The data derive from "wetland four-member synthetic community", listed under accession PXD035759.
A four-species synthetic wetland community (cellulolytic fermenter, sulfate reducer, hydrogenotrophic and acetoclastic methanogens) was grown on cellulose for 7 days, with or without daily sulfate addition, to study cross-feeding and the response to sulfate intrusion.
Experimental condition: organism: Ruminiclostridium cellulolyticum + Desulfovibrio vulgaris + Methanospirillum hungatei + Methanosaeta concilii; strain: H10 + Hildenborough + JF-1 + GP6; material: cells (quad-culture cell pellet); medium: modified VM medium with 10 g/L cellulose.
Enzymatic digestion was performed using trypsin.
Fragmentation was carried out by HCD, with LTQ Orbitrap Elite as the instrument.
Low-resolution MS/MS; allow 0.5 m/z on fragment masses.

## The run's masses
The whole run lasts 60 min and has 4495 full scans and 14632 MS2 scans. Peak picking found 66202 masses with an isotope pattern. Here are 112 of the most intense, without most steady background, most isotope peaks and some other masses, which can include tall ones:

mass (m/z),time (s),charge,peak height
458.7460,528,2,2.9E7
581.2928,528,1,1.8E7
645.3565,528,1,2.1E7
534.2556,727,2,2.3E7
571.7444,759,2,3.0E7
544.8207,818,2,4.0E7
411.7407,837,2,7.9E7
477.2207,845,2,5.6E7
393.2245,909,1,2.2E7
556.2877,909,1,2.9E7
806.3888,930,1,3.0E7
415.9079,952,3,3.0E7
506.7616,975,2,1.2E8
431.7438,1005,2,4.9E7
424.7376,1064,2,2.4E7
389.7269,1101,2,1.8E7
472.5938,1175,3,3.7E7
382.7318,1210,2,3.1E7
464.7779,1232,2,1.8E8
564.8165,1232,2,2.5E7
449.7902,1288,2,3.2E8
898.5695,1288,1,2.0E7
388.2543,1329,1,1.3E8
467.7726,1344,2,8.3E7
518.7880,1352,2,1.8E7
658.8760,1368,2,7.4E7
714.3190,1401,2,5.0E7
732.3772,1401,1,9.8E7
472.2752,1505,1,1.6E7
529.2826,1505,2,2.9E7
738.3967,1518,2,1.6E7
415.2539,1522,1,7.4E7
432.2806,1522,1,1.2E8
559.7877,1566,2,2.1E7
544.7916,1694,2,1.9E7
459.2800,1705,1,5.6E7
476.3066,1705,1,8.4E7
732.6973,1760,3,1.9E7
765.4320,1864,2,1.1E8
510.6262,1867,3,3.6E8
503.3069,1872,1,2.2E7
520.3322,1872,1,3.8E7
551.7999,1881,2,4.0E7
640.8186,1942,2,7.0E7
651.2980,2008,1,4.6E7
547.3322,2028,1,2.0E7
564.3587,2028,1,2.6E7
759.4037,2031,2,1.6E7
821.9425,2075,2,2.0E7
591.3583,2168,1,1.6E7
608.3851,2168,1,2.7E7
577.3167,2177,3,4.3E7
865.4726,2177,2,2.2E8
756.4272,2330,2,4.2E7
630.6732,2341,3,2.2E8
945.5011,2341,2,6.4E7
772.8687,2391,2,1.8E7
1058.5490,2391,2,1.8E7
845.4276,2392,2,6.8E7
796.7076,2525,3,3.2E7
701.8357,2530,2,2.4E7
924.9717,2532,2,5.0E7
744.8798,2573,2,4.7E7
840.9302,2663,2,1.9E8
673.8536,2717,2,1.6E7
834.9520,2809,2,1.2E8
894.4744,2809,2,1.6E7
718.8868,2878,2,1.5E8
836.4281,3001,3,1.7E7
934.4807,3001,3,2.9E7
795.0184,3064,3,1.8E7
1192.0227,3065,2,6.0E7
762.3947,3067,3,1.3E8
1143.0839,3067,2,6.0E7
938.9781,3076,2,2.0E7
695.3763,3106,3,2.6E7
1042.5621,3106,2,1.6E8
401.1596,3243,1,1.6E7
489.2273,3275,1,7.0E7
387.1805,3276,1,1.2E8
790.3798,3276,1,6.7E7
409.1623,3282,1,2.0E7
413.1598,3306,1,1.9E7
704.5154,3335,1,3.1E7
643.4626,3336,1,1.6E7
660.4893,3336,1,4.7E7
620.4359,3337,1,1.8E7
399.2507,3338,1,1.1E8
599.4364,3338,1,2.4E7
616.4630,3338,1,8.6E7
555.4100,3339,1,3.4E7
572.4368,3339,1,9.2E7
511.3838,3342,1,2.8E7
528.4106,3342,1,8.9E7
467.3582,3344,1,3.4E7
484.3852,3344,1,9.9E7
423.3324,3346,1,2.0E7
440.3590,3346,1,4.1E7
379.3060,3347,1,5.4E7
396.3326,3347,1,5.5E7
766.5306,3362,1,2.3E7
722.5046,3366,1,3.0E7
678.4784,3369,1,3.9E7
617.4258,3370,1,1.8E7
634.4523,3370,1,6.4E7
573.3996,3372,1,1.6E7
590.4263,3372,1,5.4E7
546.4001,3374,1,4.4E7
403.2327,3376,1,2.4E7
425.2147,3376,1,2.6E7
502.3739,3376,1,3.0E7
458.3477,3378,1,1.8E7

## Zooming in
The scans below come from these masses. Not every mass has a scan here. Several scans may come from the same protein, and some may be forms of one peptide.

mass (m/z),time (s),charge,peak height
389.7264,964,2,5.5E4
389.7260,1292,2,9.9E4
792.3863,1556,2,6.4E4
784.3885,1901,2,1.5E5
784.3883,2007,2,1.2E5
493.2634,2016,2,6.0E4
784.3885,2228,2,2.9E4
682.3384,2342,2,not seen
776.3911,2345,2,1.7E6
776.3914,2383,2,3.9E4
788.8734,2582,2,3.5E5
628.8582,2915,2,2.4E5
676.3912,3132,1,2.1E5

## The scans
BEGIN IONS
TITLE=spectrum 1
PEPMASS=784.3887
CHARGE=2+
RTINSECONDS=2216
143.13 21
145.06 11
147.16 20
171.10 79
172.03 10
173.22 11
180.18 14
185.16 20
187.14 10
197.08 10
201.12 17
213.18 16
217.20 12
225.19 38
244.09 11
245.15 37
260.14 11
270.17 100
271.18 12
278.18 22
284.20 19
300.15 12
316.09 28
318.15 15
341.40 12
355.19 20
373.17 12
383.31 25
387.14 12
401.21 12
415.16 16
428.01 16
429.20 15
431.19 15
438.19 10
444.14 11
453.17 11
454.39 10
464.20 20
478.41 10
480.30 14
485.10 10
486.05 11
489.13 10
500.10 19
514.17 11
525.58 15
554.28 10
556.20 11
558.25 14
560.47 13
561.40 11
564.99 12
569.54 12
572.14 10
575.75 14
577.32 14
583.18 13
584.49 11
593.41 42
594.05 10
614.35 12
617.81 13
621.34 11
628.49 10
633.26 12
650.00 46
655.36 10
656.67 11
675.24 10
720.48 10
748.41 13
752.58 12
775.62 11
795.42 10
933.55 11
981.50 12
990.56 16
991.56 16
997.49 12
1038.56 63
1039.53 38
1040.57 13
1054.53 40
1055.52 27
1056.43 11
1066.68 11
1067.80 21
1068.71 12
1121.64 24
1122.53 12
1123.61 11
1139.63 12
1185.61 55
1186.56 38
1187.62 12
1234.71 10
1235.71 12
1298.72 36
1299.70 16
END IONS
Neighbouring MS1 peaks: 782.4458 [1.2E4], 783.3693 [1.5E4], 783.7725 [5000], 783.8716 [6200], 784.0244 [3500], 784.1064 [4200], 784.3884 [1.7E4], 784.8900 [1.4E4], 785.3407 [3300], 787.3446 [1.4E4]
Interpretation: VAVIM(ox)GSDSDLSVMK
Confidence: 0.70
Alternative assignments: VAVIMGSDSDLSVM(ox)K 0.30
Fragment assignments under the best match:
b3: 270.17
b2: 171.10
y10: 1038.56
y11: 1185.61
y12++: 650.00
y11++: 593.41
y10 13C: 1039.53
y11 13C: 1186.56
y12: 1298.72
b4: 383.31
y2: 278.18
a2: 143.13
y4: 464.20
y1: 147.16
y12 13C: 1299.70
y5: 577.32
y9: 981.50
precursor-H2O++: 775.62
y2-H2O: 260.14

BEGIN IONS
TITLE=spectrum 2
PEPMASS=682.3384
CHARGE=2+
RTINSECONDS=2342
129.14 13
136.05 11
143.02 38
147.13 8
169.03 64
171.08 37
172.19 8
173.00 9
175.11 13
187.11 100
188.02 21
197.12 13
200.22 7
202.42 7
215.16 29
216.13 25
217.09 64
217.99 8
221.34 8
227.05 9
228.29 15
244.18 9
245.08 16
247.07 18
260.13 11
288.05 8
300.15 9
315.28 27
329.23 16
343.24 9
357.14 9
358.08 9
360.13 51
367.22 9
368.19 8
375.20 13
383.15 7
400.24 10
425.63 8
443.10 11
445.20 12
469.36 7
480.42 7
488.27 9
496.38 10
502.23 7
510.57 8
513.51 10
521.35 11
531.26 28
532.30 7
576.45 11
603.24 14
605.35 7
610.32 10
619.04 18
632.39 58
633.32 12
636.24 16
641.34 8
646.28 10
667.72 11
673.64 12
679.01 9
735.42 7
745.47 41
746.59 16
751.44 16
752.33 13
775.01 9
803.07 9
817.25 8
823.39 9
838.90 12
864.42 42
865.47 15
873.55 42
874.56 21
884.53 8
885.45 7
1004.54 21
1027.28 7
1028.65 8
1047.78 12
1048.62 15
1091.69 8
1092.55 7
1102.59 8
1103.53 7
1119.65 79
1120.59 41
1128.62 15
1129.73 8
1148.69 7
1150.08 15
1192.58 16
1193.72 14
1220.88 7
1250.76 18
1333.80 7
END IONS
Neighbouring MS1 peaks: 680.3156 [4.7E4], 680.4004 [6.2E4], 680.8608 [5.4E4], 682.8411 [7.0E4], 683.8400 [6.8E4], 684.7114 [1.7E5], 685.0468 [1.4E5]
Interpretation: LMDMQITNLER
Confidence: 0.99
Fragment assignments:
y9: 1119.65
a2: 217.09
y5: 632.39
b3: 360.13
y7: 873.55
y9 13C: 1120.59
y6: 745.47
y4: 531.26
y8: 1004.54
y7 13C: 874.56
y10: 1250.76
y6 13C: 746.59
b2: 245.08
y1: 175.11
y5 13C: 633.32
precursor-H2O++: 673.64
y3-NH3: 400.24
b2-H2O: 227.05
y9-NH3: 1102.59
y4 13C: 532.30

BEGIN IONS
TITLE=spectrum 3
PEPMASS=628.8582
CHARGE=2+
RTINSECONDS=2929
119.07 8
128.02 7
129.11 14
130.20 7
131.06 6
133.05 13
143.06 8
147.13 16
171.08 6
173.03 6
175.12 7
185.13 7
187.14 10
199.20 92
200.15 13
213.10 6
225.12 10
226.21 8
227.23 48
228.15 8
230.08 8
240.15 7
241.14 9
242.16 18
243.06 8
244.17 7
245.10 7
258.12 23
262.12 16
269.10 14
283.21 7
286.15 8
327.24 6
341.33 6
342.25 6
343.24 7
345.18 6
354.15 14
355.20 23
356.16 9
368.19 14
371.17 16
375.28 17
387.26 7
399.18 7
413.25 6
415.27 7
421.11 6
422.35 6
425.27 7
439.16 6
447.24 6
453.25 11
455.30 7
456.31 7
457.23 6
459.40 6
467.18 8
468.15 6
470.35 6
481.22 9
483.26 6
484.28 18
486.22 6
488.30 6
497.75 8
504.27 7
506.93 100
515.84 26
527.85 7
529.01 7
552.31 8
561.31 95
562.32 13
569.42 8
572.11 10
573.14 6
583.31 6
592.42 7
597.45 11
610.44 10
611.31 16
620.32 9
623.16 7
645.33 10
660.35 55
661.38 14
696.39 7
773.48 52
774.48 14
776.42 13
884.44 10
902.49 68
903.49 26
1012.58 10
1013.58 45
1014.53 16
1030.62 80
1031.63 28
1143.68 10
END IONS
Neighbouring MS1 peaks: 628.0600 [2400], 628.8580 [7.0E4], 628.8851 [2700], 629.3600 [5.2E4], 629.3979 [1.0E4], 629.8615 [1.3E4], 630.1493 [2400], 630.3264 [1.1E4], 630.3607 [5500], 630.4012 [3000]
Interpretation: LLQELVGELDK
Confidence: 0.99
Fragment assignments:
y9-H2O++: 506.93
y5: 561.31
a2: 199.20
y9: 1030.62
y8: 902.49
y6: 660.35
y7: 773.48
b2: 227.23
y9 13C: 1031.63
y8 13C: 903.49
y9++: 515.84
b3: 355.20
b4: 484.28
y3: 375.28
y1: 147.13
y2: 262.12
y1-H2O: 129.11
y6 13C: 661.38
y7 13C: 774.48
y5 13C: 562.32
b5: 597.45
y9-H2O: 1012.58
y10: 1143.68
b4-NH3: 467.18
a5: 569.42
y2-NH3: 245.10
b6: 696.39
y4: 504.27
y7++: 387.26
y4-H2O: 486.22
a3: 327.24

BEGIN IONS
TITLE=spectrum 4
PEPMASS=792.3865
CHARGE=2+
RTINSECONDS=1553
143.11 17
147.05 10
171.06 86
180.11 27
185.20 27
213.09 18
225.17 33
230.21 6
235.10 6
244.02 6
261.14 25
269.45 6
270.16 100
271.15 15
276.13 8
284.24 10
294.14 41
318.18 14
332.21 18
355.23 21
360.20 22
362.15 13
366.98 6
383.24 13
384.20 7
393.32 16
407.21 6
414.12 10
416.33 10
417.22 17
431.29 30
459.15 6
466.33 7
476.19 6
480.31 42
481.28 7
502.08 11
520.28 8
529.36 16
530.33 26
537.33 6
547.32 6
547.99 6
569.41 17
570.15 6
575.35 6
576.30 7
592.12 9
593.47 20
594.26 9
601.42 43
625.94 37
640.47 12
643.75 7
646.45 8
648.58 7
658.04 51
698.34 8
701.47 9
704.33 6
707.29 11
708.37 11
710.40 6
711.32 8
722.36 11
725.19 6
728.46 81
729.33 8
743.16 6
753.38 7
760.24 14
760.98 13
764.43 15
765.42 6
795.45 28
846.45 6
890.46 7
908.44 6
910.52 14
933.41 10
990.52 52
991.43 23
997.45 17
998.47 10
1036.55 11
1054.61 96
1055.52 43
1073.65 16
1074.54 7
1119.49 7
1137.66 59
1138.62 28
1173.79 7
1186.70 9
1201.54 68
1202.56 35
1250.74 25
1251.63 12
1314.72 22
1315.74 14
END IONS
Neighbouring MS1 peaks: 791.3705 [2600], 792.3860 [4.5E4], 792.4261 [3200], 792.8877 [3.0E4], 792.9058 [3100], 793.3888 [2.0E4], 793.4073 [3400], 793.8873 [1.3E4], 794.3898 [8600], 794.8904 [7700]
Interpretation: VAVIM(ox)GSDSDLSVM(ox)K
Confidence: 0.99
Fragment assignments:
b3: 270.16
y10: 1054.61
b2: 171.06
y11: 1201.54
y12++: 658.04
y10 13C: 1055.52
y11++: 601.42
y4: 480.31
y2: 294.14
y11 13C: 1202.56
y7: 795.45
b5: 530.33
y12: 1314.72
a4: 355.23
y5: 593.47
b6-H2O: 569.41
y9: 997.45
a2: 143.11
y3: 393.32
y12 13C: 1315.74
y8: 910.52
b4: 383.24
y6: 708.37
y13++: 707.29
y1: 147.05
y9 13C: 998.47
y13-H2O++: 698.34
a7: 646.45
y2-H2O: 276.13
y4 13C: 481.28
y5-NH3: 576.30
y5-H2O: 575.35

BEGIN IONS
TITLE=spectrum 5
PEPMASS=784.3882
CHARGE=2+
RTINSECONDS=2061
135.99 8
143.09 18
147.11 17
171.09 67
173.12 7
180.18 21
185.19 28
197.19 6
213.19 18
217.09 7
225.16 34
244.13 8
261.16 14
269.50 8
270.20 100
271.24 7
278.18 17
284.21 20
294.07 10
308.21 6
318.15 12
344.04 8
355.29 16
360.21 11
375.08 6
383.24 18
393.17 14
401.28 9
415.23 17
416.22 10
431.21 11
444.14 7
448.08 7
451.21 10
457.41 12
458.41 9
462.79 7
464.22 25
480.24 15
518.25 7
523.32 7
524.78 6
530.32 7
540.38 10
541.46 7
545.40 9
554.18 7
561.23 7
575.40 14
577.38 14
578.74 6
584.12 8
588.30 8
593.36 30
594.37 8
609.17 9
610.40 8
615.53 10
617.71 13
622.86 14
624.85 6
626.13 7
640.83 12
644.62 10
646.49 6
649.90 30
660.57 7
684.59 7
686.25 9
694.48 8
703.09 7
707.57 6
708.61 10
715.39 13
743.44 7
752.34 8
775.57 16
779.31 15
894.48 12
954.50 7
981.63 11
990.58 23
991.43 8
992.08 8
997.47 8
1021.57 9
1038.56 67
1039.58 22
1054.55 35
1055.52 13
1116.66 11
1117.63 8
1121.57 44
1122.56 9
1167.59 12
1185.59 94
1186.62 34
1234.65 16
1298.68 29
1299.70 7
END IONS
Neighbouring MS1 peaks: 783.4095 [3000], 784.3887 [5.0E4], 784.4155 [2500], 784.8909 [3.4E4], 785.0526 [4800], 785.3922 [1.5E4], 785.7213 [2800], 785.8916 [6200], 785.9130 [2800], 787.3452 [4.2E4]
Against scan 4, this peptide measures about 16.00 Da lighter. The peaks in common include that scan's b2, b3, b4, b5 and y1. Shifted by that mass: scan 4's y2 to 278.18, y4 to 464.22, y5 to 577.38, y7 to 779.31, y8 to 894.48.
Interpretation: VAVIM(ox)GSDSDLSVMK
Confidence: 0.99
Fragment assignments:
b3: 270.20
y11: 1185.59
b2: 171.09
y10: 1038.56
y11 13C: 1186.62
y11++: 593.36
y12++: 649.90
y12: 1298.68
y4: 464.22
y10 13C: 1039.58
a2: 143.09
b4: 383.24
y2: 278.18
y1: 147.11
precursor-H2O++: 775.57
a4: 355.29
y7: 779.31
y5: 577.38
y2-NH3: 261.16
y8: 894.48
y3-NH3: 360.21
b10: 991.43
b5: 530.32
y12 13C: 1299.70

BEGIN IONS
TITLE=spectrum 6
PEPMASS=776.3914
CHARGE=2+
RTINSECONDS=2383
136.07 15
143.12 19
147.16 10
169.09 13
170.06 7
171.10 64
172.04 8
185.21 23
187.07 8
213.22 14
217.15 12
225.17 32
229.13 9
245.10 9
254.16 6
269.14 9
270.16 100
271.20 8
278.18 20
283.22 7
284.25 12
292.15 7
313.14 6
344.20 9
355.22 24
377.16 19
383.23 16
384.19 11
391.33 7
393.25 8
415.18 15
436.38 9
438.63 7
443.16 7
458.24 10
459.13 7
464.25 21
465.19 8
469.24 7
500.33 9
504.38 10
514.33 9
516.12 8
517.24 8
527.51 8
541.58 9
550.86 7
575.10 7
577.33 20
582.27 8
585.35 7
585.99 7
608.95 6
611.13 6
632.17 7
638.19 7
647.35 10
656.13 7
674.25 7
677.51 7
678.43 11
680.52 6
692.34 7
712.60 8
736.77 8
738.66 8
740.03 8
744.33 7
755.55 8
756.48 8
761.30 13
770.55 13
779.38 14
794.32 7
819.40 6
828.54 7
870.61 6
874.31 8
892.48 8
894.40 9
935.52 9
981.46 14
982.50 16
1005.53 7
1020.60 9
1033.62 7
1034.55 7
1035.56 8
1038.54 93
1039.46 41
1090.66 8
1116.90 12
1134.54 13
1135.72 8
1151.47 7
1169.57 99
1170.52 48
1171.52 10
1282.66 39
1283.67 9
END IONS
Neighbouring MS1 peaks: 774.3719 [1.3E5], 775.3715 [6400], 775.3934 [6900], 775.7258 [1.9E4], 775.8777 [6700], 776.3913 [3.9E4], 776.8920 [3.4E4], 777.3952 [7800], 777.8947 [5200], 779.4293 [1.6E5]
Relative to scan 5, this peptide measures about 15.99 Da lighter. Recurring here: that scan's b4, y1, y2, y4, y5, y7, y8 and y10. Shifted by that mass, divided by the ion's charge: that scan's b5 to 514.33, y11 to 1169.57, y11++ to 585.35, y12 to 1282.66.
Interpretation: VAVIMGSDSDLSVMK
Confidence: 0.99
Fragment assignments:
b3: 270.16
y11: 1169.57
y10: 1038.54
b2: 171.10
y11 13C: 1170.52
y10 13C: 1039.46
y12: 1282.66
a4: 355.22
y4: 464.25
y5: 577.33
y2: 278.18
y3: 377.16
a2: 143.12
b4: 383.23
y7: 779.38
y9: 981.46
y1: 147.16
b5: 514.33
y12 13C: 1283.67
y8: 894.40
y4 13C: 465.19
y6-H2O: 674.25
y11++: 585.35
y11-H2O: 1151.47
y6: 692.34

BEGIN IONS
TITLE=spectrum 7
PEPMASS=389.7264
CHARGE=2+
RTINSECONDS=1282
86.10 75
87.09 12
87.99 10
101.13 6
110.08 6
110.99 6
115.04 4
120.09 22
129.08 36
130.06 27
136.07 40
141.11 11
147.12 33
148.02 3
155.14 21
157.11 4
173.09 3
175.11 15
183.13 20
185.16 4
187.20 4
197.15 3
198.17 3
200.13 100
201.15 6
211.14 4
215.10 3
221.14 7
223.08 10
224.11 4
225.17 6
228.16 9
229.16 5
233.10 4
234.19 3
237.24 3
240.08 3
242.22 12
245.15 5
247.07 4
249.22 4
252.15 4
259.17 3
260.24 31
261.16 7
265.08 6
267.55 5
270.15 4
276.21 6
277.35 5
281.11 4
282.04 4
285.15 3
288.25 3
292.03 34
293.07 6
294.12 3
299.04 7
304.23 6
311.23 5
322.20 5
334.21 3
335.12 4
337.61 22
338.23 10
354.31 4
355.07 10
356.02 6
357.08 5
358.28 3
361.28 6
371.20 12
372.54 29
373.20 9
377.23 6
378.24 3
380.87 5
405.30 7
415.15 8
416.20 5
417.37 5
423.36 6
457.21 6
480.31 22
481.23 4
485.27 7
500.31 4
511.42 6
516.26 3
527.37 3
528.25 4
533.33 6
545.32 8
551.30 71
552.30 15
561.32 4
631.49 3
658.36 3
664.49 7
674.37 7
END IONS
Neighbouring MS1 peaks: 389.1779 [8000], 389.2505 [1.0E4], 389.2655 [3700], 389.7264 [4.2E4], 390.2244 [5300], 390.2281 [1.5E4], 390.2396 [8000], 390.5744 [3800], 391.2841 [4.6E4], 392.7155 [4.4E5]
Interpretation: NIAGYLK
Confidence: 0.99
Fragment assignments:
a2: 200.13
imm L/I: 86.10
y5: 551.30
imm Y: 136.07
y1-H2O: 129.08
y1: 147.12
y2: 260.24
y4: 480.31
y5 13C: 552.30
y2-H2O: 242.22
b4-H2O: 338.23
b2: 228.16
y6: 664.49
y3: 423.36
y4 13C: 481.23
b2-NH3: 211.14

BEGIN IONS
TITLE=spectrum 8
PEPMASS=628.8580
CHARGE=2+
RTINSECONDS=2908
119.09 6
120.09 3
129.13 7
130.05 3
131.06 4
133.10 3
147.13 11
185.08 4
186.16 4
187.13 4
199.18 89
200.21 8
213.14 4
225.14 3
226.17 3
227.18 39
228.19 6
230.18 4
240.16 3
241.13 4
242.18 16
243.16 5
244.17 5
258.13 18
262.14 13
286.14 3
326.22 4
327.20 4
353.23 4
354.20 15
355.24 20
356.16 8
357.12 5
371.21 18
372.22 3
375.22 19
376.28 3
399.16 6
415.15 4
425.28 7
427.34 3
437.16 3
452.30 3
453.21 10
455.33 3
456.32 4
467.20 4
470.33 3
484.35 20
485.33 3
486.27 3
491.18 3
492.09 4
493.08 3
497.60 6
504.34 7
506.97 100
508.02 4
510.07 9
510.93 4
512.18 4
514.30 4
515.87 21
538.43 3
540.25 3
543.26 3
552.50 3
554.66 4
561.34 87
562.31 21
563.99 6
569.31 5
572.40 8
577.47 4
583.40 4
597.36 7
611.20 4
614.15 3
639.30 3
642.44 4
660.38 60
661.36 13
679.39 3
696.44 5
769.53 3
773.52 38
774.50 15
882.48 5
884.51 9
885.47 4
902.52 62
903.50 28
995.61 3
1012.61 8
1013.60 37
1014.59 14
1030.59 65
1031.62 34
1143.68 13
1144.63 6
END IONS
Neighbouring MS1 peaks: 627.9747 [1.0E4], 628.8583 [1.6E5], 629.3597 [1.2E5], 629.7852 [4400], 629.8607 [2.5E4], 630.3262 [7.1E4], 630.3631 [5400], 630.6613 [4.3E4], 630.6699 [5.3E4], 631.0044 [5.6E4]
Same precursor as scan 3 and at about the same time. Shared peaks include scan 3's y4, y5, y6, y7, y8, y9, y9++ and y10.
Interpretation: LLQELVGELDK
Confidence: 0.99
Fragment assignments:
y9-H2O++: 506.97
a2: 199.18
y5: 561.34
y9: 1030.59
y8: 902.52
y6: 660.38
b2: 227.18
y7: 773.52
y9-NH3: 1013.60
y9 13C: 1031.62
y8 13C: 903.50
y9++: 515.87
y5 13C: 562.31
b4: 484.35
b3: 355.24
y3: 375.22
y7 13C: 774.50
y9-NH3 13C: 1014.59
y2: 262.14
y6 13C: 661.36
y10: 1143.68
y1: 147.13
y8-H2O: 884.51
y9-H2O: 1012.61
y10++: 572.40
b5: 597.36
y4: 504.34
y1-H2O: 129.13
y10 13C: 1144.63
b6: 696.44
b8: 882.48
a3: 327.20
b4-NH3: 467.20
a4: 456.32
y6-H2O: 642.44
b4 13C: 485.33
b9: 995.61
y5-H2O: 543.26
y3 13C: 376.28
b6-NH3: 679.39

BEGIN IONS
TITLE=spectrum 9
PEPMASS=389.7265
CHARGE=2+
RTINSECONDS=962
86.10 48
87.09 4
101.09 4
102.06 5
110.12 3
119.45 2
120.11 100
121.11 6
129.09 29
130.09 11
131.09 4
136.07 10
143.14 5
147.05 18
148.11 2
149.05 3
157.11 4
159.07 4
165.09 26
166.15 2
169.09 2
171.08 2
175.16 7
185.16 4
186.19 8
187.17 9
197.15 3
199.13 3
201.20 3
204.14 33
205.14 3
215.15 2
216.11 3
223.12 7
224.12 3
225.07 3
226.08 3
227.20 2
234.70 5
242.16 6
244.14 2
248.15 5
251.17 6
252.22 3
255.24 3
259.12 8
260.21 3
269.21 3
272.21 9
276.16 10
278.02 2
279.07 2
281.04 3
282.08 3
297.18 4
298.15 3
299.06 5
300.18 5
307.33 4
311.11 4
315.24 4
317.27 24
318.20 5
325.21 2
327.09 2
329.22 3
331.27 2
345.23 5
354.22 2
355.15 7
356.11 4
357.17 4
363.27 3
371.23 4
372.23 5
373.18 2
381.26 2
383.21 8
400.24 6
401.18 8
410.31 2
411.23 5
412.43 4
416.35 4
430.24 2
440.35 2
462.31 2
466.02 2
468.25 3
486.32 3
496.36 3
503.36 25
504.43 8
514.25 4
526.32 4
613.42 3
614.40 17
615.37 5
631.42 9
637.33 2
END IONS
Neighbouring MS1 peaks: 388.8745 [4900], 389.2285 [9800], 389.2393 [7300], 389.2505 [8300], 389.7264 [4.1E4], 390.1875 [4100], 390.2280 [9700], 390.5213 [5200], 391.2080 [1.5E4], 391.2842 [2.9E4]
Interpretation: no peptide assigned

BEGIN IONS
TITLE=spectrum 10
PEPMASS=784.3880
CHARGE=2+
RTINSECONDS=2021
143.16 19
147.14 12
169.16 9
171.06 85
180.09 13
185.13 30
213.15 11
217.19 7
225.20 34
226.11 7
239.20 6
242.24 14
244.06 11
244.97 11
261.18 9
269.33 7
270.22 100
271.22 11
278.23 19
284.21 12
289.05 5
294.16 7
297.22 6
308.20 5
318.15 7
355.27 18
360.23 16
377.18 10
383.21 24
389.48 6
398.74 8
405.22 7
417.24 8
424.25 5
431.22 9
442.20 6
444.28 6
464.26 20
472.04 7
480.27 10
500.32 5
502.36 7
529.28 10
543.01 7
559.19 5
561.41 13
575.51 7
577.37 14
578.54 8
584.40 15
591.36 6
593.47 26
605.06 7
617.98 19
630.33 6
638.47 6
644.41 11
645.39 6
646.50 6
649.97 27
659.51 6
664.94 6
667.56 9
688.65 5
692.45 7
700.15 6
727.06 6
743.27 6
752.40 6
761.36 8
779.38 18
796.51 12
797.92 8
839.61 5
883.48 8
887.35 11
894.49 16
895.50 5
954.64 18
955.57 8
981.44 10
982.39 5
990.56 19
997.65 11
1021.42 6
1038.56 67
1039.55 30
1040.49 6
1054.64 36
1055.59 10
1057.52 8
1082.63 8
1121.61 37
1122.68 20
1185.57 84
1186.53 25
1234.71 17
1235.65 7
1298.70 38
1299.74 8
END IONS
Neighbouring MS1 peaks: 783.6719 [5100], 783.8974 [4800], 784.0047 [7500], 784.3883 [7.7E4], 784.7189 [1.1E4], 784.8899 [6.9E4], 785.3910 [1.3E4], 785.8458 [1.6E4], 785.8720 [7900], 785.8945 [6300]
The same precursor as scan 5. The peaks in common include that scan's y5, y7, y8, y10, y11, y11++, y12 and y12++.
Interpretation: VAVIM(ox)GSDSDLSVMK
Confidence: 0.99
Fragment assignments:
b3: 270.22
b2: 171.06
y11: 1185.57
y10: 1038.56
y12: 1298.70
y10 13C: 1039.55
y12++: 649.97
y11++: 593.47
y11 13C: 1186.53
b4: 383.21
y4: 464.26
a2: 143.16
y2: 278.23
a4: 355.27
y7: 779.38
y8: 894.49
y3-NH3: 360.23
a3: 242.24
y5: 577.37
y1: 147.14
y3: 377.18
y9: 981.44
y2-NH3: 261.18
y12 13C: 1299.74
y6: 692.45
a5: 502.36
y10-NH3: 1021.42
y9 13C: 982.39
y8 13C: 895.50

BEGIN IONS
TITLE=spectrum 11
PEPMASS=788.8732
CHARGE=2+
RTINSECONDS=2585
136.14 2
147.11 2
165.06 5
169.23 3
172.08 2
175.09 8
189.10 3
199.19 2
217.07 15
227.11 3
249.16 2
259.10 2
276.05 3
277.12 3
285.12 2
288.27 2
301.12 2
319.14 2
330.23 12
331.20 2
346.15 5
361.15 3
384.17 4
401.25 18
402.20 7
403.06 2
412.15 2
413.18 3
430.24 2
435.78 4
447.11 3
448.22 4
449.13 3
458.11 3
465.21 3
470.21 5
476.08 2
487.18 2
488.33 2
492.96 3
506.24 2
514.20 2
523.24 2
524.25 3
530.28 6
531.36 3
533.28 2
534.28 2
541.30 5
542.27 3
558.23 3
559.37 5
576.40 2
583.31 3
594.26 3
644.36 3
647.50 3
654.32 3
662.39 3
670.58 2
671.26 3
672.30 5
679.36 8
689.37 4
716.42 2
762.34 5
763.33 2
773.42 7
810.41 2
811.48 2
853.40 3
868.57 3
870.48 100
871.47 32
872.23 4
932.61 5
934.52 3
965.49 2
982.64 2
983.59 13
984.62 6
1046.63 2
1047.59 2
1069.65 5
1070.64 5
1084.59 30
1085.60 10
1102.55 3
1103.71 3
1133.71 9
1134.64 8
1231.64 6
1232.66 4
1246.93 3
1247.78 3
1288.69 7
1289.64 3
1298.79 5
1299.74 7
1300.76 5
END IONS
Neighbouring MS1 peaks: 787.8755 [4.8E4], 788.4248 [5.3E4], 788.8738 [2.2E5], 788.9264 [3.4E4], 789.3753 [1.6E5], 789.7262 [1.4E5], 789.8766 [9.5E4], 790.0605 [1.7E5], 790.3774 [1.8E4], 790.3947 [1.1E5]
Interpretation: SSNGFTLPGWEPER
Confidence: 0.99
Fragment assignments:
y7: 870.48
y7 13C: 871.47
y9: 1084.59
y3: 401.25
y8: 983.59
y9 13C: 1085.60
a7: 679.36
y6: 773.42
y3 13C: 402.20
y11: 1288.69
y10: 1231.64
y8 13C: 984.62
y4: 530.28
b4: 346.15
b7-H2O: 689.37
y10 13C: 1232.66
a5: 465.21
y11 13C: 1289.64
y7-NH3: 853.40
b6: 594.26
y5: 716.42
a2: 147.11
y8-H2O: 965.49

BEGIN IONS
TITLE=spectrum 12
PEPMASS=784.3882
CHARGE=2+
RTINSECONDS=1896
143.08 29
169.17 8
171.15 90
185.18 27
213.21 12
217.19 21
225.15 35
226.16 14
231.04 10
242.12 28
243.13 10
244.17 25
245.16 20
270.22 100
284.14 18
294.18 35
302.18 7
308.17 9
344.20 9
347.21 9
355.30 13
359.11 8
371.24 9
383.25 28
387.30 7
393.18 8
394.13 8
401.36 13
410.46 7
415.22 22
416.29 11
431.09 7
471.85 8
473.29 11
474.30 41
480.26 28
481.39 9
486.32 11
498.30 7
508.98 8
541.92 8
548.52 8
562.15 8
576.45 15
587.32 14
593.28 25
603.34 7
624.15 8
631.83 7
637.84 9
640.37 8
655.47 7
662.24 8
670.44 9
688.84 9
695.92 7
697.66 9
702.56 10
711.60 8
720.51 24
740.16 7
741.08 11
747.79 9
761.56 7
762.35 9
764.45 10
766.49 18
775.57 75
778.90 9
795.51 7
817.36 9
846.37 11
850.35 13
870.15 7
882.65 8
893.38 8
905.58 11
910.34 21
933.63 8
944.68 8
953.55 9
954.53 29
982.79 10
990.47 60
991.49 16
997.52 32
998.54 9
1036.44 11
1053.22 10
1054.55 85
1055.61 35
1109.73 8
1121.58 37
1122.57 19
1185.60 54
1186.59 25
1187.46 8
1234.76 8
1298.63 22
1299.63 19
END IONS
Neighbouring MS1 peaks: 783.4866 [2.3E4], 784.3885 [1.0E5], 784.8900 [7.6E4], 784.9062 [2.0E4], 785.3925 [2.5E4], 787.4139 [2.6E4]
The same precursor as scan 5, but 3 min earlier. A modification may sit on another residue here, which would move the fragments between the two sites. Recurring here: scan 5's b2, b3, b4, y11 and y12.
Interpretation: VAVIMGSDSDLSVM(ox)K
Confidence: 0.99
Fragment assignments:
b3: 270.22
b2: 171.15
y10: 1054.55
precursor-H2O++: 775.57
y11: 1185.60
y2: 294.18
y10 13C: 1055.61
y9: 997.52
a2: 143.08
y4: 480.26
b4: 383.25
y5 or y11++: 593.28
y11 13C: 1186.59
y12: 1298.63
y8: 910.34
y12 13C: 1299.63
a4: 355.30
a5: 486.32
y4 13C: 481.39
y9 13C: 998.54
b7-H2O: 640.37
y3: 393.18
y8-NH3: 893.38
y7: 795.51

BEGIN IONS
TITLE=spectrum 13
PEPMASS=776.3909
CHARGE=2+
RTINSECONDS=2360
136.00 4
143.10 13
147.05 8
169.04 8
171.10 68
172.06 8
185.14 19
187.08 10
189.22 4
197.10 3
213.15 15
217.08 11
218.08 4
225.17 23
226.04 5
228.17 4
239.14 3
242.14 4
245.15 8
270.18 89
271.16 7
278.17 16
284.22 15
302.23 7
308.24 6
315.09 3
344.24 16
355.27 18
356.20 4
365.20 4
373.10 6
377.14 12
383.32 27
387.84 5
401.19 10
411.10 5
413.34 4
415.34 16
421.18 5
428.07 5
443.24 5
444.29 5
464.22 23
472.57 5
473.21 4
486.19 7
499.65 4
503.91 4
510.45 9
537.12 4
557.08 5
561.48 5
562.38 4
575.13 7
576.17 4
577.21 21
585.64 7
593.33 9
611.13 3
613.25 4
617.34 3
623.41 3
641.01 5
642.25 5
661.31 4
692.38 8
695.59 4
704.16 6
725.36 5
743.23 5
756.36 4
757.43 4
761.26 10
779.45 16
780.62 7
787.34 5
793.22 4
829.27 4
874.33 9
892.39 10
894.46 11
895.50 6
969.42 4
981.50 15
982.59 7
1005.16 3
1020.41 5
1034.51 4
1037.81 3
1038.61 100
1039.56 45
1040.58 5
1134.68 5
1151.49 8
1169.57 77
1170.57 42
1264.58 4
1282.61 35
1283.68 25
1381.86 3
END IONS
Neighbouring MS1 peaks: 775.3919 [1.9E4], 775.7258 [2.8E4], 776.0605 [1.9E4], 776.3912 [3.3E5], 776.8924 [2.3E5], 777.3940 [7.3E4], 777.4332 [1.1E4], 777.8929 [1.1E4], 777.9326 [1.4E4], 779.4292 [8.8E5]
The same precursor as scan 6 and at about the same time. Recurring here: scan 6's y5, y6, y7, y8, y9, y10, y11 and y12.
Interpretation: VAVIMGSDSDLSVMK
Confidence: 0.99
Fragment assignments:
y10: 1038.61
b3: 270.18
y11: 1169.57
b2: 171.10
y10 13C: 1039.56
y11 13C: 1170.57
y12: 1282.61
b4: 383.32
y12 13C: 1283.68
y4: 464.22
y5: 577.21
a4: 355.27
y7: 779.45
y2: 278.17
y9: 981.50
a2: 143.10
y3: 377.14
y8: 894.46
y6: 692.38
y11-H2O: 1151.49
y1: 147.05
y7 13C: 780.62
y9 13C: 982.59
y8 13C: 895.50
y10-H2O: 1020.41
y12-H2O: 1264.58
b4-H2O: 365.20
a3: 242.14

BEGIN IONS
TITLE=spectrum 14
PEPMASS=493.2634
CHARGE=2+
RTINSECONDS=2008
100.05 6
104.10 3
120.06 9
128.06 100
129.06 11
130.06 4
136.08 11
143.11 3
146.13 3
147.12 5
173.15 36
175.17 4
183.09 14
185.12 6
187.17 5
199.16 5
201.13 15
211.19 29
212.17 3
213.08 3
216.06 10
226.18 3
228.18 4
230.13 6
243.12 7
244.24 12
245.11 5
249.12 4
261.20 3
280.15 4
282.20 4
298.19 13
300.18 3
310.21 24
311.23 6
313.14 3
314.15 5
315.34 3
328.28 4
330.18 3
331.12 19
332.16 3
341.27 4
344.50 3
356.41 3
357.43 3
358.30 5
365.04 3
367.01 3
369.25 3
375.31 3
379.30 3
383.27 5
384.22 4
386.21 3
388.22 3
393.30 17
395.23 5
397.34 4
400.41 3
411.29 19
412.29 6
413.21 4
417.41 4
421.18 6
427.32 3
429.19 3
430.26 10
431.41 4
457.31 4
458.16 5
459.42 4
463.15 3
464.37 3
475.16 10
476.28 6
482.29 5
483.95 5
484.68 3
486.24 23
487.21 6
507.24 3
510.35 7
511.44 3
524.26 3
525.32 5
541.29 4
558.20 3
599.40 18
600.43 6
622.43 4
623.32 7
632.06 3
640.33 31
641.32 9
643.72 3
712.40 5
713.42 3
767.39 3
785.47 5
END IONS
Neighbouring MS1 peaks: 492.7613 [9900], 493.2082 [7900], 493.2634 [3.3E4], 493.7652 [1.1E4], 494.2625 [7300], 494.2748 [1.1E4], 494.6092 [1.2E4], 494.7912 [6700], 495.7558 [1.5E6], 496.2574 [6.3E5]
Interpretation: unidentified

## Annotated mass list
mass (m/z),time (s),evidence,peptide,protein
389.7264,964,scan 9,unknown,-
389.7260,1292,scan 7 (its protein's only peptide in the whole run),NIAGYLK,Flagellar Assembly Protein A N-terminal region domain-containing protein (B8I3T9) (rests on one peptide)
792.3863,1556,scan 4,VAVIM(ox)GSDSDLSVM(ox)K,purE
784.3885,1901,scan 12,VAVIMGSDSDLSVM(ox)K,purE
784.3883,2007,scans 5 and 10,VAVIM(ox)GSDSDLSVMK,purE
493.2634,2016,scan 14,unknown,-
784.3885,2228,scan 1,VAVIM(ox)GSDSDLSVMK (site uncertain),purE
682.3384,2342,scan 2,LMDMQITNLER,ABC transporter substrate-binding protein (B8I163)
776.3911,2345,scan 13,VAVIMGSDSDLSVMK,purE
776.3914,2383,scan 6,VAVIMGSDSDLSVMK,purE
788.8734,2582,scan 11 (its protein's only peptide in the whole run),SSNGFTLPGWEPER,uxuA (rests on one peptide)
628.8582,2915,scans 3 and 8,LLQELVGELDK,ABC transporter substrate-binding protein (B8I163)
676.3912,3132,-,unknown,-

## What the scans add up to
- Scans 2, 3 and 8: 2 peptides of ABC transporter substrate-binding protein (Ccel_3330, B8I163). These scans cover residues 126-136 and 206-216 of its 258 residues.